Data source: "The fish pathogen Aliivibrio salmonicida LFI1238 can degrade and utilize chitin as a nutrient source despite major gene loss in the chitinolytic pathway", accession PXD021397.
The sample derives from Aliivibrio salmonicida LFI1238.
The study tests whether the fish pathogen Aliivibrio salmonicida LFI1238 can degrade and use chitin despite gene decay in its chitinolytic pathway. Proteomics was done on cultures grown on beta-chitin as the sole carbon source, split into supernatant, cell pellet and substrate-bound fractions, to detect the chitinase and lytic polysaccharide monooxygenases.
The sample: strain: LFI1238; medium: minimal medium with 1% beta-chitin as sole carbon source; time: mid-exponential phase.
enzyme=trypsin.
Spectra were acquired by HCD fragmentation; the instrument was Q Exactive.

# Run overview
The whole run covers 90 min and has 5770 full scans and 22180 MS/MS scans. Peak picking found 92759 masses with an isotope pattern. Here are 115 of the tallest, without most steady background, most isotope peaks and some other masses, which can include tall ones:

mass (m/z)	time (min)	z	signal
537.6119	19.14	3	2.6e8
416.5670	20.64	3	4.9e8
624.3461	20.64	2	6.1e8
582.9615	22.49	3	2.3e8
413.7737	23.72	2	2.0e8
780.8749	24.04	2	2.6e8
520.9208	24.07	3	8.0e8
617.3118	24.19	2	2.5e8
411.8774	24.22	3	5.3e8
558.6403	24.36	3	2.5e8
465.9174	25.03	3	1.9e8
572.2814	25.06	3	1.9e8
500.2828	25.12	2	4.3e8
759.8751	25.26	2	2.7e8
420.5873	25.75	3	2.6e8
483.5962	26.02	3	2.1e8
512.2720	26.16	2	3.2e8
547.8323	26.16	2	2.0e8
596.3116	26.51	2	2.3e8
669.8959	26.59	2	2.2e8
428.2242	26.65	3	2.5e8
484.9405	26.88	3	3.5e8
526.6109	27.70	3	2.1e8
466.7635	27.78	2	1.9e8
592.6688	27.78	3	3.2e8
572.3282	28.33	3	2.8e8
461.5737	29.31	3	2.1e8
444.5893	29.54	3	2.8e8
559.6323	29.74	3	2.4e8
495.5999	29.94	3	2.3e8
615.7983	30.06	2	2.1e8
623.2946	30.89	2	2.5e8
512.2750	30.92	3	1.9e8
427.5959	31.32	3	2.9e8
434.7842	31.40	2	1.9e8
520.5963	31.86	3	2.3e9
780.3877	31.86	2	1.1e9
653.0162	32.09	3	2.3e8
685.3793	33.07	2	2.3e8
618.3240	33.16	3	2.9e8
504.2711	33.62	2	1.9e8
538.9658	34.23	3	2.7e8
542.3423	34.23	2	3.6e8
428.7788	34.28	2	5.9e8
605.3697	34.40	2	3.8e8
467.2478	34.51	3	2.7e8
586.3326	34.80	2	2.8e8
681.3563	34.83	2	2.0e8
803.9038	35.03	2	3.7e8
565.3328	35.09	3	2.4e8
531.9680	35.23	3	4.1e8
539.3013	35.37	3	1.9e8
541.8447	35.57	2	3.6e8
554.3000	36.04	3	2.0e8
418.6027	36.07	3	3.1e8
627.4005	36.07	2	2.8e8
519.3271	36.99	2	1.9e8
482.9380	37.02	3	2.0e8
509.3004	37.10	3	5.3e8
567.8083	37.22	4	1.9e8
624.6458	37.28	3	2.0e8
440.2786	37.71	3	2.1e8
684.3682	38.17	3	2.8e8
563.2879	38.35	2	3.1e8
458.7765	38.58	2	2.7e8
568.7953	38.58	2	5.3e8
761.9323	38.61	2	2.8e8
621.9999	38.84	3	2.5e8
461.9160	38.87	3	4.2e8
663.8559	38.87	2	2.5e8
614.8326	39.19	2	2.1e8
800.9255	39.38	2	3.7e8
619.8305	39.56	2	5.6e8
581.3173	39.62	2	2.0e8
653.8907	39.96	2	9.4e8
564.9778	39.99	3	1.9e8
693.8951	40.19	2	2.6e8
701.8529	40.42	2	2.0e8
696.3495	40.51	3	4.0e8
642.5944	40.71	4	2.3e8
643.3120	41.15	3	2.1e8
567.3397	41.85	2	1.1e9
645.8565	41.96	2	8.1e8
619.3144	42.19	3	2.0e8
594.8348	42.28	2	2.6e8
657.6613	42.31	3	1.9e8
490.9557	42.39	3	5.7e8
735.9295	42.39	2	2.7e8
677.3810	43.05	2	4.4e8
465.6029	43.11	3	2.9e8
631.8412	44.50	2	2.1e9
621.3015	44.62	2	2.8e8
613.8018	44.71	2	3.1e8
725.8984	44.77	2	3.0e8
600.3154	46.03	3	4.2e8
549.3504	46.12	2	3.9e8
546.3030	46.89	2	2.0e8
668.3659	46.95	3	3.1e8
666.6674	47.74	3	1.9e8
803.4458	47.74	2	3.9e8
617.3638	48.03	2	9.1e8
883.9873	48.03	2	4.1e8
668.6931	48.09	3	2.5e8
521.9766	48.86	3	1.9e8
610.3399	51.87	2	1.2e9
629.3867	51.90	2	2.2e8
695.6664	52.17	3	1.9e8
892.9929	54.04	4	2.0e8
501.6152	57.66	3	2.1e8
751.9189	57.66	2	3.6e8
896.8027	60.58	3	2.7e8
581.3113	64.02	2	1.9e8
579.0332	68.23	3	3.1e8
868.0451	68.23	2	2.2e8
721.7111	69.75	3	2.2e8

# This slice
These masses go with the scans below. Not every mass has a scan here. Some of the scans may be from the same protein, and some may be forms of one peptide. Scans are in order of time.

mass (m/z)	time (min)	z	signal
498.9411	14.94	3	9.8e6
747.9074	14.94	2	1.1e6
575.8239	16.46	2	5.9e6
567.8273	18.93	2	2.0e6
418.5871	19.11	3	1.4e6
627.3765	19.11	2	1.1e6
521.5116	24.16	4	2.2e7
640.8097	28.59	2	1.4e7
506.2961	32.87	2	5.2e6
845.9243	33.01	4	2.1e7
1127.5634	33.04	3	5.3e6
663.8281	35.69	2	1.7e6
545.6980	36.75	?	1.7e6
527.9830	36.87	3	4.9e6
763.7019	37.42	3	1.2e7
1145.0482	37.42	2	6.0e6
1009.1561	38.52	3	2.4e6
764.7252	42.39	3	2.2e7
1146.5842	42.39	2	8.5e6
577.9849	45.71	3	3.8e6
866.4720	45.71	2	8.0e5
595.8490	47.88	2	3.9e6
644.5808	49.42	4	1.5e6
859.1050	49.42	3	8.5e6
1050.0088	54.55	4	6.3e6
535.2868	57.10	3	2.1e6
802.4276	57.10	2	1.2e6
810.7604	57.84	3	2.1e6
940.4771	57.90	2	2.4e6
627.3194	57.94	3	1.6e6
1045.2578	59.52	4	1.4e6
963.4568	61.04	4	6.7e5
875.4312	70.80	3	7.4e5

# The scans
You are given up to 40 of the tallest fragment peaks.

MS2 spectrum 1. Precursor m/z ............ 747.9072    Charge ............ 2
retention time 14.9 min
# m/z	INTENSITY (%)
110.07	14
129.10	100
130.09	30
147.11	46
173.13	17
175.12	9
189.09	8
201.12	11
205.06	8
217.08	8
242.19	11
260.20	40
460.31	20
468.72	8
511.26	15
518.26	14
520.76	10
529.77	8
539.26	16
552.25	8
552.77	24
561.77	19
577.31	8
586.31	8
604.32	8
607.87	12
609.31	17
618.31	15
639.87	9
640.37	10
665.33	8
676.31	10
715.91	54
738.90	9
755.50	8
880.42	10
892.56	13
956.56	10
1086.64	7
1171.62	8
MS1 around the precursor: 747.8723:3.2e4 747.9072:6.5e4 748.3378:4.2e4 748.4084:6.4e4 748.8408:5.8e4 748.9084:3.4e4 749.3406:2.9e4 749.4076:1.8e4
Hits:
1. SEKGHHM[+15.9949]LVSIIK (99%)
Peak labels:
mz,ion
129.10,y1-18
715.91,prec-64(2+)
147.11,y1
260.20,y2
130.09,y1-17
552.77,b10-18(2+)
460.31,y4
561.77,b10(2+)
609.31,b11-18(2+)
173.13,int SI-28
539.26,b5
618.31,b11(2+)
511.26,a5
518.26,b9(2+)
110.07,Imm-H
892.56,y8-64
607.87,y11-64(2+)
201.12,int SI
242.19,y2-18
640.37,y11(2+) iso1
956.56,y8
676.31,b6
639.87,y11(2+)
738.90,prec-18(2+)
189.09,a2
217.08,b2
468.72,b8(2+)
1171.62,b11-64
755.50,y7-64
1086.64,y10-64

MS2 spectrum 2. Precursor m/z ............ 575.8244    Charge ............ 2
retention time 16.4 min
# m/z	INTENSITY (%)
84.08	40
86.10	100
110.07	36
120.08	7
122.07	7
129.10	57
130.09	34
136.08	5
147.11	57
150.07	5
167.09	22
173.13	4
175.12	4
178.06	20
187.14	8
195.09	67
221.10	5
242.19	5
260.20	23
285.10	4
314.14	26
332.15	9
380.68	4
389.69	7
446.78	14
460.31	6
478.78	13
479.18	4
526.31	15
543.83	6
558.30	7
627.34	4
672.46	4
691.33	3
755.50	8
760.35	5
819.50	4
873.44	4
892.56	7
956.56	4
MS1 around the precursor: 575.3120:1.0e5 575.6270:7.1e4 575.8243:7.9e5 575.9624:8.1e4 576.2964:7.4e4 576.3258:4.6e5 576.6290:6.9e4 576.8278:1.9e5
Compared with scan 1, the neutral mass is about 344.17 Da lighter. Recurring here: that scan's y1, y2, y4 and y8. Moved by the same mass, divided by the ion's charge: scan 1's b5 to 195.09 (b2 here), b6 to 332.15 (b3 here), b10(2+) to 389.69 (b7(2+) here).
Hits:
1. GHHM[+15.9949]LVSIIK (99%)
Peak labels:
mz,ion
86.10,Imm-L/I
195.09,b2
129.10,y1-18
147.11,y1
84.08,Imm-K-17
110.07,Imm-H
130.09,y1-17
314.14,b3-18
260.20,y2
167.09,a2
446.78,y8-64(2+)
478.78,y8(2+)
332.15,b3
755.50,y7-64
892.56,y8-64
389.69,b7(2+)
543.83,prec-64(2+)
460.31,y4
760.35,b7-18
242.19,y2-18
380.68,b7-18(2+)
873.44,b8-18
285.10,int HM[+15.9949]
672.46,y6
956.56,y8
479.18,b4
819.50,y7
627.34,b6-64
691.33,b6

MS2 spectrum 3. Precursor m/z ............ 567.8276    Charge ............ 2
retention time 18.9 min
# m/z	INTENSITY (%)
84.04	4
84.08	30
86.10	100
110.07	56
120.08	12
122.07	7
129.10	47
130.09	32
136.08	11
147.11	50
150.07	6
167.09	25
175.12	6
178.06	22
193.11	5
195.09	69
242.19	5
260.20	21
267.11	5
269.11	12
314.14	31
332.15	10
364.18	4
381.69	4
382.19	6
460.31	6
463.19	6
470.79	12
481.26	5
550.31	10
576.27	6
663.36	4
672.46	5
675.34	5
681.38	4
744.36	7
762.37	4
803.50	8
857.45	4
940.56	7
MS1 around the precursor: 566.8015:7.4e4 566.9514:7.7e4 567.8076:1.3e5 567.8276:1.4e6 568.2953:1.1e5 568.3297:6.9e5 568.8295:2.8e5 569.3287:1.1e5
Compared with scan 2, this peptide measures about 15.99 Da lighter. The peaks in common include scan 2's b2, b3, y1, y2, y4 and y6. Shifted by that mass, divided by the ion's charge: scan 2's b4 to 463.19, b6 to 675.34, b7(2+) to 381.69, y7 to 803.50, y8 to 940.56.
Hits:
1. GHHMLVSIIK (99%)
Peak labels:
mz,ion
86.10,Imm-L/I
195.09,b2
110.07,Imm-H
147.11,y1
129.10,y1-18
130.09,y1-17
314.14,b3-18
84.08,Imm-K-17
167.09,a2
260.20,y2
470.79,y8(2+)
269.11,int HM
332.15,b3
803.50,y7
940.56,y8
744.36,b7-18
460.31,y4
463.19,b4
576.27,b5
382.19,int HML
672.46,y6
481.26,int HMLV
675.34,b6
242.19,y2-18
381.69,b7(2+)
762.37,b7
857.45,b8-18

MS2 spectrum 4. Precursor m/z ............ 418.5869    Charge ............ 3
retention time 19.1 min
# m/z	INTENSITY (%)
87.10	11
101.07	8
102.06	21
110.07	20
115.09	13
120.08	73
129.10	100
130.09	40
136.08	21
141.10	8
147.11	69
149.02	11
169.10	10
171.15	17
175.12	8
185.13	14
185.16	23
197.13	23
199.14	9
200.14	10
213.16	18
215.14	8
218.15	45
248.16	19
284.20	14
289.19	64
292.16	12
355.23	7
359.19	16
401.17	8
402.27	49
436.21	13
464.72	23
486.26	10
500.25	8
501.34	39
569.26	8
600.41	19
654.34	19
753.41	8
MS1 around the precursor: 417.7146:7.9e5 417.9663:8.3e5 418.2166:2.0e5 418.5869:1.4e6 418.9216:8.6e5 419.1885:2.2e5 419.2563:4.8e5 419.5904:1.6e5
Hits:
1. LKDEPAVVIAAK (99%)
Peak labels:
mz,ion
129.10,y1-18
147.11,y1
289.19,y3
402.27,y4
218.15,y2
130.09,y1-17
501.34,y5
185.16,int VI-28
102.06,Imm-E
654.34,b6
600.41,y6
213.16,int VI
171.15,int VV-28
185.13,int IA
284.20,int VIA
292.16,b5(2+)
169.10,int PA
486.26,b4
200.14,y2-18
199.14,int VV
753.41,b7
141.10,int PA-28
355.23,int VIAA

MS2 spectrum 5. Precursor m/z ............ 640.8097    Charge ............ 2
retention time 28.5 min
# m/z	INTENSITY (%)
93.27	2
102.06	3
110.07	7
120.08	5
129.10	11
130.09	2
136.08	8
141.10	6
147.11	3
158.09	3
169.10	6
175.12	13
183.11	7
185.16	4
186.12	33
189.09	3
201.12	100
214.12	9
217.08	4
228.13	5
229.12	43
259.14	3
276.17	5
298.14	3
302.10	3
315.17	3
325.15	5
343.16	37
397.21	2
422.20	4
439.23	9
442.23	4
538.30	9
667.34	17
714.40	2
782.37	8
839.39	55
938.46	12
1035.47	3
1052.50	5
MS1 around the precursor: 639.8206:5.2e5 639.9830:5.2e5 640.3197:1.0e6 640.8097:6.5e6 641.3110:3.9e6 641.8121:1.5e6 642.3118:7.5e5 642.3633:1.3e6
Hits:
1. DLNVGDEVYTR (99%)
Peak labels:
mz,ion
201.12,a2
839.39,y7
229.12,b2
343.16,b3
186.12,int NV-28
667.34,y5
175.12,y1
938.46,y8
439.23,y3
214.12,int NV
538.30,y4
782.37,y6
136.08,Imm-Y
276.17,y2
1052.50,y9
228.13,int LN
325.15,b3-18
422.20,y3-17
442.23,b4
1035.47,y9-17
259.14,y2-17
102.06,Imm-E
302.10,int GDE
158.09,y1-17
315.17,a3

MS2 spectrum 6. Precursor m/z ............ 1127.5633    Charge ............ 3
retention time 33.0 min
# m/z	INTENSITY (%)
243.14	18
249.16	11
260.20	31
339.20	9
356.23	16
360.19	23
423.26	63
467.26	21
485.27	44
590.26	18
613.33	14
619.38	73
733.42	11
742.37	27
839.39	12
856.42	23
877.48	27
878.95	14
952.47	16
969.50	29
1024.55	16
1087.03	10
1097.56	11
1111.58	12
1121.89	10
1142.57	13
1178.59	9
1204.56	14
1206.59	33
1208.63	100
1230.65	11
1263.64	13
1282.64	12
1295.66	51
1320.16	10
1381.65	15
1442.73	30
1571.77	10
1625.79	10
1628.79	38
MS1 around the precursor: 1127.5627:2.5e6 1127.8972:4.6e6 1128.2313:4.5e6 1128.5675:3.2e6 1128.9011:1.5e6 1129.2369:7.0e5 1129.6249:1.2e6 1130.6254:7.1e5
Hits:
1. INKEQENIGAGQLNDKGEFSPSFGSNPVYLK (99%)
Peak labels:
mz,ion
1208.63,y11
619.38,y5
423.26,y3
1295.66,y12
485.27,b4
1628.79,y15
1206.59,y23(2+)
260.20,y2
1442.73,y13
969.50,b8
877.48,y8
742.37,b6
360.19,int PVY
856.42,b7
467.26,b4-18
243.14,int NK
590.26,int PSFGSN
356.23,b3
1024.55,y9
952.47,b8-17
1381.65,b26(2+)
613.33,b5
878.95,y16(2+)
1142.57,y21(2+)
839.39,b7-17
1282.64,b12
1111.58,y10
733.42,y6
1097.56,b10
1087.03,b20(2+)
1320.16,y25(2+)
1121.89,prec-17(3+)
1625.79,y30-17(2+)
1571.77,y14
339.20,b3-17

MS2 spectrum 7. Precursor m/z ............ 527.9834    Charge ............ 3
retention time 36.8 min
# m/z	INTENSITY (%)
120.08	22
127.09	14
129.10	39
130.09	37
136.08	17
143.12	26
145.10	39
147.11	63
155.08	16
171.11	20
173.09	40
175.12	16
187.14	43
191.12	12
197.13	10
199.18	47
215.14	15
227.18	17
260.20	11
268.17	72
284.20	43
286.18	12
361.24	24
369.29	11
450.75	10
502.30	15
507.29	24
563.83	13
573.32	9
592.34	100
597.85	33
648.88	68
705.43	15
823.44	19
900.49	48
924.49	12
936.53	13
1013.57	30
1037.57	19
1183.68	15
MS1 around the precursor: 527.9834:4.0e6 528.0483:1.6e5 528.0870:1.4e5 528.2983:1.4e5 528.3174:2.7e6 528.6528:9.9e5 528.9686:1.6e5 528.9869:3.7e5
Hits:
1. ATILGLLGNRPDTIK (99%)
Peak labels:
mz,ion
592.34,y11(2+)
268.17,b3-18
648.88,y12(2+)
147.11,y1
900.49,y8
199.18,int IL-28
284.20,int ILG
187.14,int TI-28
173.09,b2
145.10,a2
129.10,y1-18
130.09,y1-17
1013.57,y9
143.12,int LG-28
361.24,y3
507.29,y9(2+)
171.11,int LG
227.18,int IL
155.08,b2-18
1183.68,y11
705.43,y13(2+)
215.14,int TI
563.83,y10(2+)
286.18,b3
260.20,y2
197.13,int TI-18
450.75,y8(2+)
573.32,y5

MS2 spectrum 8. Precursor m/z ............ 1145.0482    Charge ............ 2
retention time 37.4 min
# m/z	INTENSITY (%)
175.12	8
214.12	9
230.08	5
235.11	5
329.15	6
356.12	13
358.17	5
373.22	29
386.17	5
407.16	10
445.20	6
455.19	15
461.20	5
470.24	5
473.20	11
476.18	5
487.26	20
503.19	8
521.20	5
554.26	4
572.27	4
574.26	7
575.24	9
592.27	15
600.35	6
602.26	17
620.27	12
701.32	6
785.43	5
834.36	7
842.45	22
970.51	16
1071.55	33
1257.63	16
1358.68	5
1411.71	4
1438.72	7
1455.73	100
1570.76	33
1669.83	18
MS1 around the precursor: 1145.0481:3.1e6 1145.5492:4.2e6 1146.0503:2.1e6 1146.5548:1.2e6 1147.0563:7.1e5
Hits:
1. FSGDGGVVDPTWTQGGQINPTR (99%)
Peak labels:
mz,ion
1455.73,y13
1071.55,y10
1570.76,y14
373.22,y3
842.45,y8
487.26,y4
1669.83,y15
602.26,b7-18
1257.63,y11
970.51,y9
592.27,a7
620.27,b7
407.16,b4
214.12,int GGV
175.12,y1
503.19,b6-18
1438.72,y13-17
834.36,b9
329.15,int DGGV
600.35,y5
701.32,b8-18
1358.68,y12
785.43,y7
470.24,y4-17
521.20,b6
235.11,b2
230.08,int GDG

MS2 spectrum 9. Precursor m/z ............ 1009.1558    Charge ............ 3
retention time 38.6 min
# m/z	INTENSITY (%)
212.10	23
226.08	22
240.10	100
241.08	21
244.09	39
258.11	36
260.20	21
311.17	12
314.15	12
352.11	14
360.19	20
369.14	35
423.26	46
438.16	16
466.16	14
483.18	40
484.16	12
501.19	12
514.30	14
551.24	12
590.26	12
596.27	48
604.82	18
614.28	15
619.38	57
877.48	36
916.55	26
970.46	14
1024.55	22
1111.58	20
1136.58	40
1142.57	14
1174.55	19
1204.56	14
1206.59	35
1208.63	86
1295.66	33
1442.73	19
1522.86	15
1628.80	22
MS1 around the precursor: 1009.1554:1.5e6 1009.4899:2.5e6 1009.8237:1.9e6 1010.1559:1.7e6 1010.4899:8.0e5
Compared with scan 6, the neutral mass is about 355.22 Da lighter. Recurring here: that scan's y9, y10, y11, y12, y13, y15, y21(2+) and y23(2+). Shifted by that mass: that scan's b5 to 258.11 (b2 here), b7 to 501.19 (b4 here), b8 to 614.28 (b5 here).
Hits:
1. EQENIGAGQLNDKGEFSPSFGSNPVYLK (99%)
Peak labels:
mz,ion
240.10,b2-18
1208.63,y11
619.38,y5
596.27,b5-18
423.26,y3
483.18,b4-18
244.09,int EN
258.11,b2
877.48,y8
369.14,b3-18
1206.59,y23(2+)
1295.66,y12
212.10,int NP
226.08,int EN-18
1024.55,y9
1628.80,y15
241.08,b2-17
260.20,y2
1111.58,y10
360.19,int PVY
1442.73,y13
604.82,y11(2+)
614.28,b5
1142.57,y21(2+)
590.26,int PSFGSN
484.16,b4-17
311.17,int NPV
501.19,b4
314.15,int GAGQ

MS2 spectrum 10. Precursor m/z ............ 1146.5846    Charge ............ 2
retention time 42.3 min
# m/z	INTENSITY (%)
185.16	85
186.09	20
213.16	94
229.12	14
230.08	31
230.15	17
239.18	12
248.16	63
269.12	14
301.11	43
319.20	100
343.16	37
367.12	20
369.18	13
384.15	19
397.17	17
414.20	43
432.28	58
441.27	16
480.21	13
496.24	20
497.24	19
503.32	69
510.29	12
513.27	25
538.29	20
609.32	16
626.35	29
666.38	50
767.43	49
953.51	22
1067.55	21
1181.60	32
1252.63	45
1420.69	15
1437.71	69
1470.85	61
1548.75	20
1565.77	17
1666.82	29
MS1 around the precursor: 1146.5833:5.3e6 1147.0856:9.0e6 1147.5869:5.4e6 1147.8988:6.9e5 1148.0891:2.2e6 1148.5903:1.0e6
Hits:
1. LVIDNATQGQANNWTYALATK (99%)
Peak labels:
mz,ion
319.20,y3
213.16,b2
185.16,a2
503.32,y5
1437.71,y13
248.16,y2
432.28,y4
666.38,y6
767.43,y7
1252.63,y11
414.20,int IDNA
301.11,int DNA
343.16,int IDN
1181.60,y10
230.08,int DN
1666.82,y15
626.35,b6
953.51,y8
1067.55,y9
1548.75,y14-17
538.29,b5-17
186.09,int NA
230.15,y2-18
1565.77,y14
441.27,b4
609.32,b6-17
1420.69,y13-17
229.12,int ID

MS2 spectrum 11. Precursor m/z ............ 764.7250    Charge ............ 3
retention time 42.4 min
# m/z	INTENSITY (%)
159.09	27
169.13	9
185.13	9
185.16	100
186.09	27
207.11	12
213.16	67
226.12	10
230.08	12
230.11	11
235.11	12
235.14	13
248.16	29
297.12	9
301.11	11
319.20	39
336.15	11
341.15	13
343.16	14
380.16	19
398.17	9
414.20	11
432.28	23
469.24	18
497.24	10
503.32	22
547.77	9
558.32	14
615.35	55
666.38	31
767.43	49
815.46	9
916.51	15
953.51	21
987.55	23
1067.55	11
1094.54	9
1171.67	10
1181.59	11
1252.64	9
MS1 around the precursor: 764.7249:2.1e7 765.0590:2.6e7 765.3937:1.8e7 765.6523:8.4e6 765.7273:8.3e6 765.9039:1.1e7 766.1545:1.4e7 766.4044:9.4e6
The same neutral mass as scan 10, at another charge and at about the same time. Shared peaks include scan 10's y4, y5, y6, y7, y8, y9, y10 and y11.
Hits:
1. LVIDNATQGQANNWTYALATK (99%)
Peak labels:
mz,ion
185.16,a2
213.16,b2
767.43,y7
319.20,y3
666.38,y6
248.16,y2
159.09,Imm-W
186.09,int NA
432.28,y4
503.32,y5
953.51,y8
343.16,int IDN
230.08,int DN
235.11,int YA
207.11,int YA-28
414.20,int IDNA
1067.55,y9
336.15,int TYA
1181.59,y10
301.11,int DNA
230.11,int TQ
185.13,int AL
1252.64,y11

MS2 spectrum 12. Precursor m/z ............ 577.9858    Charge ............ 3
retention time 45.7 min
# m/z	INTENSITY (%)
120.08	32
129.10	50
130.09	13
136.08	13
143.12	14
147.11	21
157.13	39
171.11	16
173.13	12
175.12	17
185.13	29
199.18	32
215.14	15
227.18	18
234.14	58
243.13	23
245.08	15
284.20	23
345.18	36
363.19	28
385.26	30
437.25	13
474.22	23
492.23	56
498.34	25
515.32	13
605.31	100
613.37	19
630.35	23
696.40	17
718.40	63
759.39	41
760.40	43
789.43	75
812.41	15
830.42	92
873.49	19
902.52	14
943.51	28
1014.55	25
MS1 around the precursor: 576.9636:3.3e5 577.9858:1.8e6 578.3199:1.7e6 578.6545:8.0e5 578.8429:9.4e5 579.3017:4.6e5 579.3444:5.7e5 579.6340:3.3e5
Hits:
1. KATTLDEALAIIEESK (99%)
Peak labels:
mz,ion
605.31,y5
830.42,b8
789.43,y7
718.40,y6
234.14,y2
492.23,y4
129.10,y1-18
759.39,b7
157.13,int AL-28
345.18,y3-18
199.18,int II-28
185.13,int AL
943.51,b9
363.19,y3
1014.55,b10
630.35,b6
243.13,int IE
474.22,y4-18
147.11,y1
227.18,int II
245.08,int DE
215.14,int TL
812.41,b8-18
902.52,y8
515.32,b5
130.09,y1-17
Probably mixed in: IGLLM[+15.9949]DIPLR/2 at m/z 578.84, with b2 171.11, y1 175.12, b3 284.20, y3 385.26, y4 498.34, y5 613.37, y6 760.40, y7 873.49

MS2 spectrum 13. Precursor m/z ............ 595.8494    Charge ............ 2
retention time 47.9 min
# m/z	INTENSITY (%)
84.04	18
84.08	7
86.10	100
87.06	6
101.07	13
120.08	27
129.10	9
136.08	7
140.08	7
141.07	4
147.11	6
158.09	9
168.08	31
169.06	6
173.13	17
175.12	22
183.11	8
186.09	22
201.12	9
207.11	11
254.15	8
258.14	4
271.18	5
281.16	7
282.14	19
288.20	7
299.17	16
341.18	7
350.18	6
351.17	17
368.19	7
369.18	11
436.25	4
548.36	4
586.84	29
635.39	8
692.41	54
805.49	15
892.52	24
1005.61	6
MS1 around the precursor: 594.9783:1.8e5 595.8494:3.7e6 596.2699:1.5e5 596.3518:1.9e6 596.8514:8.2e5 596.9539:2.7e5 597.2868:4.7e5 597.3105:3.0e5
Hits:
1. QGLSLGSFILR (99%)
Peak labels:
mz,ion
86.10,Imm-L/I
692.41,y6
168.08,b2-18
586.84,prec-18(2+)
120.08,Imm-F
892.52,y8
175.12,y1
186.09,b2
282.14,b3-17
84.04,Imm-Q-17
173.13,int LS-28
299.17,b3
805.49,y7
101.07,a1
369.18,b4-17
201.12,int LS
158.09,a2
635.39,y5
183.11,int LS-18
281.16,b3-18
368.19,b4-18
288.20,y2
1005.61,y9
169.06,b2-17
271.18,a3
258.14,int GLS
548.36,y4

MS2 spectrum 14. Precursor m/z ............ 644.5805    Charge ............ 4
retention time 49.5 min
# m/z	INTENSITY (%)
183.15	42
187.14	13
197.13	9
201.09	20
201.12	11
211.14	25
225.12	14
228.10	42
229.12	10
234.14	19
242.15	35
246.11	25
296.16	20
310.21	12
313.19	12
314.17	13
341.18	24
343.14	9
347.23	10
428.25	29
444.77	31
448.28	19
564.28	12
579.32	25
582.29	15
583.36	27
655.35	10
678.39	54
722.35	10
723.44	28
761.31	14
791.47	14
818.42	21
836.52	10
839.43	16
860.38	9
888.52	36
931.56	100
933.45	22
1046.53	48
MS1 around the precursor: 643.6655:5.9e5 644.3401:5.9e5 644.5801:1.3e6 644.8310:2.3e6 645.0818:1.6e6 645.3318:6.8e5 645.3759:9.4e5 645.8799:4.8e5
Hits:
1. EALANTVVDMKDGDVEPIVMTLSK (90%)
Peak labels:
mz,ion
678.39,y6
888.52,y8
444.77,y8(2+)
579.32,y5
296.16,b3-18
201.09,b2
448.28,y4
234.14,y2
582.29,b6-18
791.47,y7
314.17,b3
310.21,int PIV
347.23,y3

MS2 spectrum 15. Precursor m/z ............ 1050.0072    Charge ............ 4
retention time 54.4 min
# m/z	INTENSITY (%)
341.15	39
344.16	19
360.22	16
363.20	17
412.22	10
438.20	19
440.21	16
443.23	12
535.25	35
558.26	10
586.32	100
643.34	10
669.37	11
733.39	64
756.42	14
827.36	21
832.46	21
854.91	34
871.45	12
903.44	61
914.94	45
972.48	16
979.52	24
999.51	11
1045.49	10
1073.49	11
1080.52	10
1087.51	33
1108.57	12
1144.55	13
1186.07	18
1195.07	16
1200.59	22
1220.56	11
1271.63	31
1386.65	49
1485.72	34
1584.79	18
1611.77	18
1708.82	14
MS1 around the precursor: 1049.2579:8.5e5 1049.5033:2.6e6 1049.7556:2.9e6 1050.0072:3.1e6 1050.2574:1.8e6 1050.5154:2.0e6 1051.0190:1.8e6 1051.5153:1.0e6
Hits:
1. NTKGELIDQITSDFHLM[+15.9949]EAQTPPPAGDYEFVFPENVK with an M+3 precursor (90%)
Peak labels:
mz,ion
586.32,y5
733.39,y6
903.44,y16(2+)
1386.65,y11
341.15,int PEN
535.25,int PPPAGD
854.91,y15(2+)
1271.63,y10
979.52,y8
832.46,y7
438.20,int PPAGD
1186.07,b21-18(2+)
1611.77,y14
363.20,int PPPA
440.21,int PENV
1195.07,b21(2+)
360.22,y3
756.42,b7
1708.82,y15
1144.55,b20(2+)
1108.57,y9
871.45,b8
999.51,b9
1080.52,b19(2+)
643.34,b6

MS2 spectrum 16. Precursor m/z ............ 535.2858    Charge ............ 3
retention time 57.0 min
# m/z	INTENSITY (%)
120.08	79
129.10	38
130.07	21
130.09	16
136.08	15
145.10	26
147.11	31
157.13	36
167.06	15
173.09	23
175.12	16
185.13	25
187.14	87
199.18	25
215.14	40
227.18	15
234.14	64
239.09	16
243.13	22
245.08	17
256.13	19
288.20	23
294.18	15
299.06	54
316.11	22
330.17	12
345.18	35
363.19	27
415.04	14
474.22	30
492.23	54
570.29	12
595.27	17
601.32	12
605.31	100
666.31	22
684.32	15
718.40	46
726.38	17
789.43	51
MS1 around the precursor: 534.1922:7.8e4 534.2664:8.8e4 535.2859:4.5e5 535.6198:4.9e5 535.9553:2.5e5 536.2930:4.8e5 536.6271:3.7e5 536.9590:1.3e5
Relative to scan 12, this peptide measures about 128.10 Da lighter. Shared peaks include scan 12's y1, y2, y3, y4, y5, y6 and y7.
Hits:
1. ATTLDEALAIIEESK (99%)
Peak labels:
mz,ion
605.31,y5
187.14,int TL-28
234.14,y2
492.23,y4
789.43,y7
718.40,y6
215.14,int TL
129.10,y1-18
157.13,int AL-28
345.18,y3-18
147.11,y1
474.22,y4-18
363.19,y3
145.10,a2
185.13,int AL
199.18,int II-28
173.09,b2
243.13,int IE
316.11,int DEA
256.13,b3-18
245.08,int DE
130.09,y1-17
227.18,int II
684.32,b7-18
330.17,int TLD

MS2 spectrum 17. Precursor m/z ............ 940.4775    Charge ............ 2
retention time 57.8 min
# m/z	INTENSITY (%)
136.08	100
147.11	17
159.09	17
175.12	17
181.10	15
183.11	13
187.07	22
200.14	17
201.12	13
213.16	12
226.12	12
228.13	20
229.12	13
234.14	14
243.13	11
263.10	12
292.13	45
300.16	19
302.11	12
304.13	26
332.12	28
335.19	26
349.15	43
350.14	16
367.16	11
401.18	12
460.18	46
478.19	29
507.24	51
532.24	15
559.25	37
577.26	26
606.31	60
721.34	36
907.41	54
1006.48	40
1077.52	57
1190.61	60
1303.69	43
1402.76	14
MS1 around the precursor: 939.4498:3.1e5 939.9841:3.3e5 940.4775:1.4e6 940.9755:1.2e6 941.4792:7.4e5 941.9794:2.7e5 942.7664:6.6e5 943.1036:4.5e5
Hits:
1. EGYQVILAVWDVGDTSK (99%)
Peak labels:
mz,ion
136.08,Imm-Y
606.31,y6
1190.61,y11
1077.52,y10
907.41,y8
507.24,y5
460.18,b4-18
292.13,int YQ
349.15,int GYQ
1303.69,y12
1006.48,y9
559.25,b5-18
721.34,y7
478.19,b4
332.12,b3-18
577.26,b5
335.19,y3
187.07,b2
228.13,int QV
200.14,int QV-28
159.09,Imm-W
147.11,y1
350.14,b3
1402.76,y13
234.14,y2
213.16,int VI
302.11,int WD
401.18,int VWD

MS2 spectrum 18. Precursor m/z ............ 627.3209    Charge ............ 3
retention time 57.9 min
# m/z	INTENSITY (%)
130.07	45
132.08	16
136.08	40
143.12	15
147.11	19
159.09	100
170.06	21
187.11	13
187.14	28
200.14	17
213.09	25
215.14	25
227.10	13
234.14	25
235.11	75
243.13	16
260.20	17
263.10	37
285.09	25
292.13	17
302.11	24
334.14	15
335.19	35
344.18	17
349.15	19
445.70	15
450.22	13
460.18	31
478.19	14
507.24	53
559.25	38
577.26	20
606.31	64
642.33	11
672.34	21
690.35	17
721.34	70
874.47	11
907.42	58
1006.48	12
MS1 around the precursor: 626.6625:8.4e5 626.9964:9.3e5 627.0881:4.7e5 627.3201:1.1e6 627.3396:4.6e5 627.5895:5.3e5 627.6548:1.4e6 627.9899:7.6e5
Same neutral mass as scan 17, in a different charge state and at about the same time. Shared peaks include that scan's y1, y2, y3, y5, y6, y7, y8 and y9.
Hits:
1. EGYQVILAVWDVGDTSK (99%)
Peak labels:
mz,ion
721.34,y7
606.31,y6
907.42,y8
507.24,y5
136.08,Imm-Y
559.25,b5-18
335.19,y3
460.18,b4-18
234.14,y2
302.11,int WD
672.34,b6-18
577.26,b5
147.11,y1
349.15,int GYQ
292.13,int YQ
690.35,b6
445.70,y8-17(2+)
478.19,b4
450.22,y4
1006.48,y9
874.47,b8

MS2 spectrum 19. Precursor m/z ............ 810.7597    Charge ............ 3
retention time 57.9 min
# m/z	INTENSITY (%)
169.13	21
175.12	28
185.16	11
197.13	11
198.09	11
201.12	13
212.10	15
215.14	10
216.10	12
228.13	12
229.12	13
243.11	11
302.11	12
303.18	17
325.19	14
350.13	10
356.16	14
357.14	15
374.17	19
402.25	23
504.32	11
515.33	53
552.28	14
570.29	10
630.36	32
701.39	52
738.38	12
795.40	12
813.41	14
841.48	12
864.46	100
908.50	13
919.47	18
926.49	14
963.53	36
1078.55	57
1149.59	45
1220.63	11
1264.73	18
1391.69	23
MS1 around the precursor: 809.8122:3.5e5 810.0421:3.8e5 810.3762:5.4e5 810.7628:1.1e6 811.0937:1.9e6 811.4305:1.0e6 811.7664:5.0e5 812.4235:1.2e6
Hits:
1. QSGTPVSVGLLGNAADVYADIVQR (99%)
Peak labels:
mz,ion
864.46,y7
1078.55,y9
515.33,y4
701.39,y6
1149.59,y10
963.53,y8
630.36,y5
175.12,y1
402.25,y3
1391.69,y13
169.13,int PV-28
374.17,b4
303.18,y2
357.14,b4-17
356.16,b4-18
926.49,b10
813.41,b9
552.28,b6-18
201.12,int DI-28
229.12,int DI
216.10,b2
228.13,int VQ
738.38,b8-18
795.40,b9-18
197.13,int PV
198.09,b2-18
1220.63,y11
243.11,int GNA
570.29,b6
350.13,int YAD

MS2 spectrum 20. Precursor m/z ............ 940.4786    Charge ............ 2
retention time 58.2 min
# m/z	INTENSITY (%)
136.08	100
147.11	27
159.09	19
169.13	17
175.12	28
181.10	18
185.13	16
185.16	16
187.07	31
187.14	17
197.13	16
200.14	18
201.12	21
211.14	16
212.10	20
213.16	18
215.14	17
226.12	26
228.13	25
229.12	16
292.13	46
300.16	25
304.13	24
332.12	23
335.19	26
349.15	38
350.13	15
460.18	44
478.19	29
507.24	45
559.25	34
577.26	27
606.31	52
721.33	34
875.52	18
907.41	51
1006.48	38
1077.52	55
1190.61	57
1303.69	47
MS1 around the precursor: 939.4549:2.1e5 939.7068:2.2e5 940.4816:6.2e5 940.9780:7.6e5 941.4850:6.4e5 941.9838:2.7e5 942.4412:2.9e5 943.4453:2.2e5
Same neutral mass as scan 18, in a different charge state and at about the same time. The peaks in common include that scan's b5, y1, y3, y5, y6, y7, y8 and y9.
Hits:
1. EGYQVILAVWDVGDTSK (99%)
Peak labels:
mz,ion
136.08,Imm-Y
1190.61,y11
1077.52,y10
606.31,y6
907.41,y8
1303.69,y12
292.13,int YQ
507.24,y5
460.18,b4-18
1006.48,y9
349.15,int GYQ
559.25,b5-18
721.33,y7
187.07,b2
478.19,b4
577.26,b5
147.11,y1
335.19,y3
228.13,int QV
332.12,b3-18
159.09,Imm-W
200.14,int QV-28
213.16,int VI
185.16,int VI-28
185.13,int LA
350.13,b3

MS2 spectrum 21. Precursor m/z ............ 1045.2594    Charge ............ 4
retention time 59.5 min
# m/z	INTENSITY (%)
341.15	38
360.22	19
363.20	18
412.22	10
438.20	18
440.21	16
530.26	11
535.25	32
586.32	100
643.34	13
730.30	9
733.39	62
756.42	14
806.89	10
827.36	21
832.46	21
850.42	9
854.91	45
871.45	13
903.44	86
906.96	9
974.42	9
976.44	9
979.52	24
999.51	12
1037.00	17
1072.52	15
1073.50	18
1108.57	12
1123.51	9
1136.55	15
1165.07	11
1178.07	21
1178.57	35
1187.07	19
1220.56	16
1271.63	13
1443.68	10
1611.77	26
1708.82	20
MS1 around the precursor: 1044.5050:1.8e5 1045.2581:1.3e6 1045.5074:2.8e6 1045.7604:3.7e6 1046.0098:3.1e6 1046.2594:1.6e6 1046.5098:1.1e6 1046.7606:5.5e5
Hits:
1. NTKGELIDQITSDFHLMEAQTPPPAGDYEFVFPENVK (99%)
Peak labels:
mz,ion
586.32,y5
903.44,y16(2+)
733.39,y6
854.91,y15(2+)
341.15,int PEN
1178.57,b21-17(2+)
535.25,int PPPAGD
1611.77,y14
979.52,y8
832.46,y7
1178.07,b21-18(2+)
1708.82,y15
1187.07,b21(2+)
360.22,y3
363.20,int PPPA
438.20,int PPAGD
1037.00,b18(2+)
440.21,int PENV
1136.55,b20(2+)
1072.52,b19(2+)
756.42,b7
643.34,b6
871.45,b8
1271.63,y10
1108.57,y9
999.51,b9
530.26,b5
1443.68,y12
906.96,b16(2+)
850.42,b15(2+)

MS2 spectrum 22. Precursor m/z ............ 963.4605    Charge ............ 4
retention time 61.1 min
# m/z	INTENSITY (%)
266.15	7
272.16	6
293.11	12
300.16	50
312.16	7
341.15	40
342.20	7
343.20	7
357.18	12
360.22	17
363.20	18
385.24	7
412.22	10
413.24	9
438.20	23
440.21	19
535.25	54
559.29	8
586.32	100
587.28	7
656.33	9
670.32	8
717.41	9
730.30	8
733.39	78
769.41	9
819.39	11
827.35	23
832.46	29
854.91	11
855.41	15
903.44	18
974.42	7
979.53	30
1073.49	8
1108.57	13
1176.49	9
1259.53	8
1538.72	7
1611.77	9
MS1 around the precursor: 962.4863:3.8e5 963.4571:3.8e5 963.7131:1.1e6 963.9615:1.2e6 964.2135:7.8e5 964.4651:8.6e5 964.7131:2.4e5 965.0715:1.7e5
Compared with scan 21, this peptide measures about 327.20 Da lighter. Recurring here: scan 21's y5, y6, y7, y8, y9, y14, y15(2+) and y16(2+).
Hits:
1. GELIDQITSDFHLM[+15.9949]EAQTPPPAGDYEFVFPENVK (90%)
Peak labels:
mz,ion
586.32,y5
733.39,y6
535.25,int PPPAGD
300.16,b3
341.15,int PEN
979.53,y8
832.46,y7
438.20,int PPAGD
440.21,int PENV
903.44,y16(2+)
363.20,int PPPA
360.22,y3
855.41,y15(2+) iso1
1108.57,y9
357.18,int IDQ
293.11,int YE
854.91,y15(2+)
1611.77,y14
656.33,b6
413.24,b4
769.41,b7
342.20,int LID
266.15,int PPA
343.20,y3-17
385.24,a4
272.16,a3

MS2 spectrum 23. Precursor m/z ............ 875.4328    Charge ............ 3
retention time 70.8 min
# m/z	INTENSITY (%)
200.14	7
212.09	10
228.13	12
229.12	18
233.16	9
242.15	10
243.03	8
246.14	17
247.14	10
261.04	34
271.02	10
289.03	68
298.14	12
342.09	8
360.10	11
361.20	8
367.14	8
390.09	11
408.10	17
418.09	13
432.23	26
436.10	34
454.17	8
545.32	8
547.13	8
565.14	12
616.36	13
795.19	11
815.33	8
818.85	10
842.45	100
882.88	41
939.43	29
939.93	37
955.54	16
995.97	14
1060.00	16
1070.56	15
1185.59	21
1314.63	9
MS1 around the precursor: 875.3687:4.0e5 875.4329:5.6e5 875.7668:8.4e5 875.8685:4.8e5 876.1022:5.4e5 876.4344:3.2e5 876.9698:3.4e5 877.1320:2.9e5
Hits:
1. GGDHSFVDFERYPEQIIQFLNL (90%)
Peak labels:
mz,ion
882.88,b15(2+)
939.93,b16(2+) iso1
939.43,b16(2+)
229.12,y2-17
246.14,y2
1060.00,b18(2+)
995.97,b17(2+)
228.13,y2-18
818.85,b14(2+)
454.17,b5
815.33,b8
367.14,b4

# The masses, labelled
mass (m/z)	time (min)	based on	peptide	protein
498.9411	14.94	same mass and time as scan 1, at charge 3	SEKGHHM[+15.9949]LVSIIK	gbpA
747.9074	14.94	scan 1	SEKGHHM[+15.9949]LVSIIK	gbpA
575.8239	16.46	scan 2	GHHM[+15.9949]LVSIIK	gbpA
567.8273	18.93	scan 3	GHHMLVSIIK	gbpA
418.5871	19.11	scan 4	LKDEPAVVIAAK	hutU
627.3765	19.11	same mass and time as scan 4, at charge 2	LKDEPAVVIAAK	hutU
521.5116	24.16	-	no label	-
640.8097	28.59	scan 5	DLNVGDEVYTR	gbpA
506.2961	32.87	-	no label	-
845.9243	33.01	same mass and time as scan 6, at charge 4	INKEQENIGAGQLNDKGEFSPSFGSNPVYLK	gbpA
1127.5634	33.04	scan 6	INKEQENIGAGQLNDKGEFSPSFGSNPVYLK	gbpA
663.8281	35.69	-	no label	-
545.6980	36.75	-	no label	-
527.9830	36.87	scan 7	ATILGLLGNRPDTIK	sdaA
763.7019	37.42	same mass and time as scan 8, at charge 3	FSGDGGVVDPTWTQGGQINPTR	gbpA
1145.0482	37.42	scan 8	FSGDGGVVDPTWTQGGQINPTR	gbpA
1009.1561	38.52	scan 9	EQENIGAGQLNDKGEFSPSFGSNPVYLK	gbpA
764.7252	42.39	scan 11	LVIDNATQGQANNWTYALATK	gbpA
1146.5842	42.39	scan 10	LVIDNATQGQANNWTYALATK	gbpA
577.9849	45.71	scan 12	KATTLDEALAIIEESK	hutU
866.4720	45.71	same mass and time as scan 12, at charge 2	KATTLDEALAIIEESK	hutU
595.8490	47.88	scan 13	QGLSLGSFILR	sdaA
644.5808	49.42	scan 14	EALANTVVDMKDGDVEPIVMTLSK	gbpA
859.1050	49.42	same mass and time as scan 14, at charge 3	EALANTVVDMKDGDVEPIVMTLSK	gbpA
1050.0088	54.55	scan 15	NTKGELIDQITSDFHLM[+15.9949]EAQTPPPAGDYEFVFPENVK with an M+3 precursor	gbpA
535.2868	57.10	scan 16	ATTLDEALAIIEESK	hutU
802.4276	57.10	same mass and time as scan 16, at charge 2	ATTLDEALAIIEESK	hutU
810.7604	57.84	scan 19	QSGTPVSVGLLGNAADVYADIVQR	hutU
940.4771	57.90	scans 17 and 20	EGYQVILAVWDVGDTSK	gbpA
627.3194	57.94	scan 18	EGYQVILAVWDVGDTSK	gbpA
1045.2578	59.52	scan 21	NTKGELIDQITSDFHLMEAQTPPPAGDYEFVFPENVK	gbpA
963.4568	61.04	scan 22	GELIDQITSDFHLM[+15.9949]EAQTPPPAGDYEFVFPENVK	gbpA
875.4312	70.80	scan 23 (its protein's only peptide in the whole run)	GGDHSFVDFERYPEQIIQFLNL	Esterase YqiA (B6ELZ2) (rests on one peptide)

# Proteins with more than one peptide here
- Scans 1, 2, 3, 5, 6, 8, 9, 10, 11, 14, 15, 17, 18, 20, 21 and 22: 11 peptides of GlcNAc-binding protein A (gbpA, B6EQB6). These scans cover residues 179-195, 205-237, 252-303 and 366-439 of its 491 residues.
- Scans 4, 12, 16 and 19: 4 peptides of Urocanate hydratase (hutU, B6ERX7). These scans cover residues 220-259 and 294-305 of its 564 residues.
- Scans 7 and 13: 2 peptides of L-serine dehydratase (sdaA, B6EPW8). These scans cover residues 65-79 and 185-195 of its 458 residues.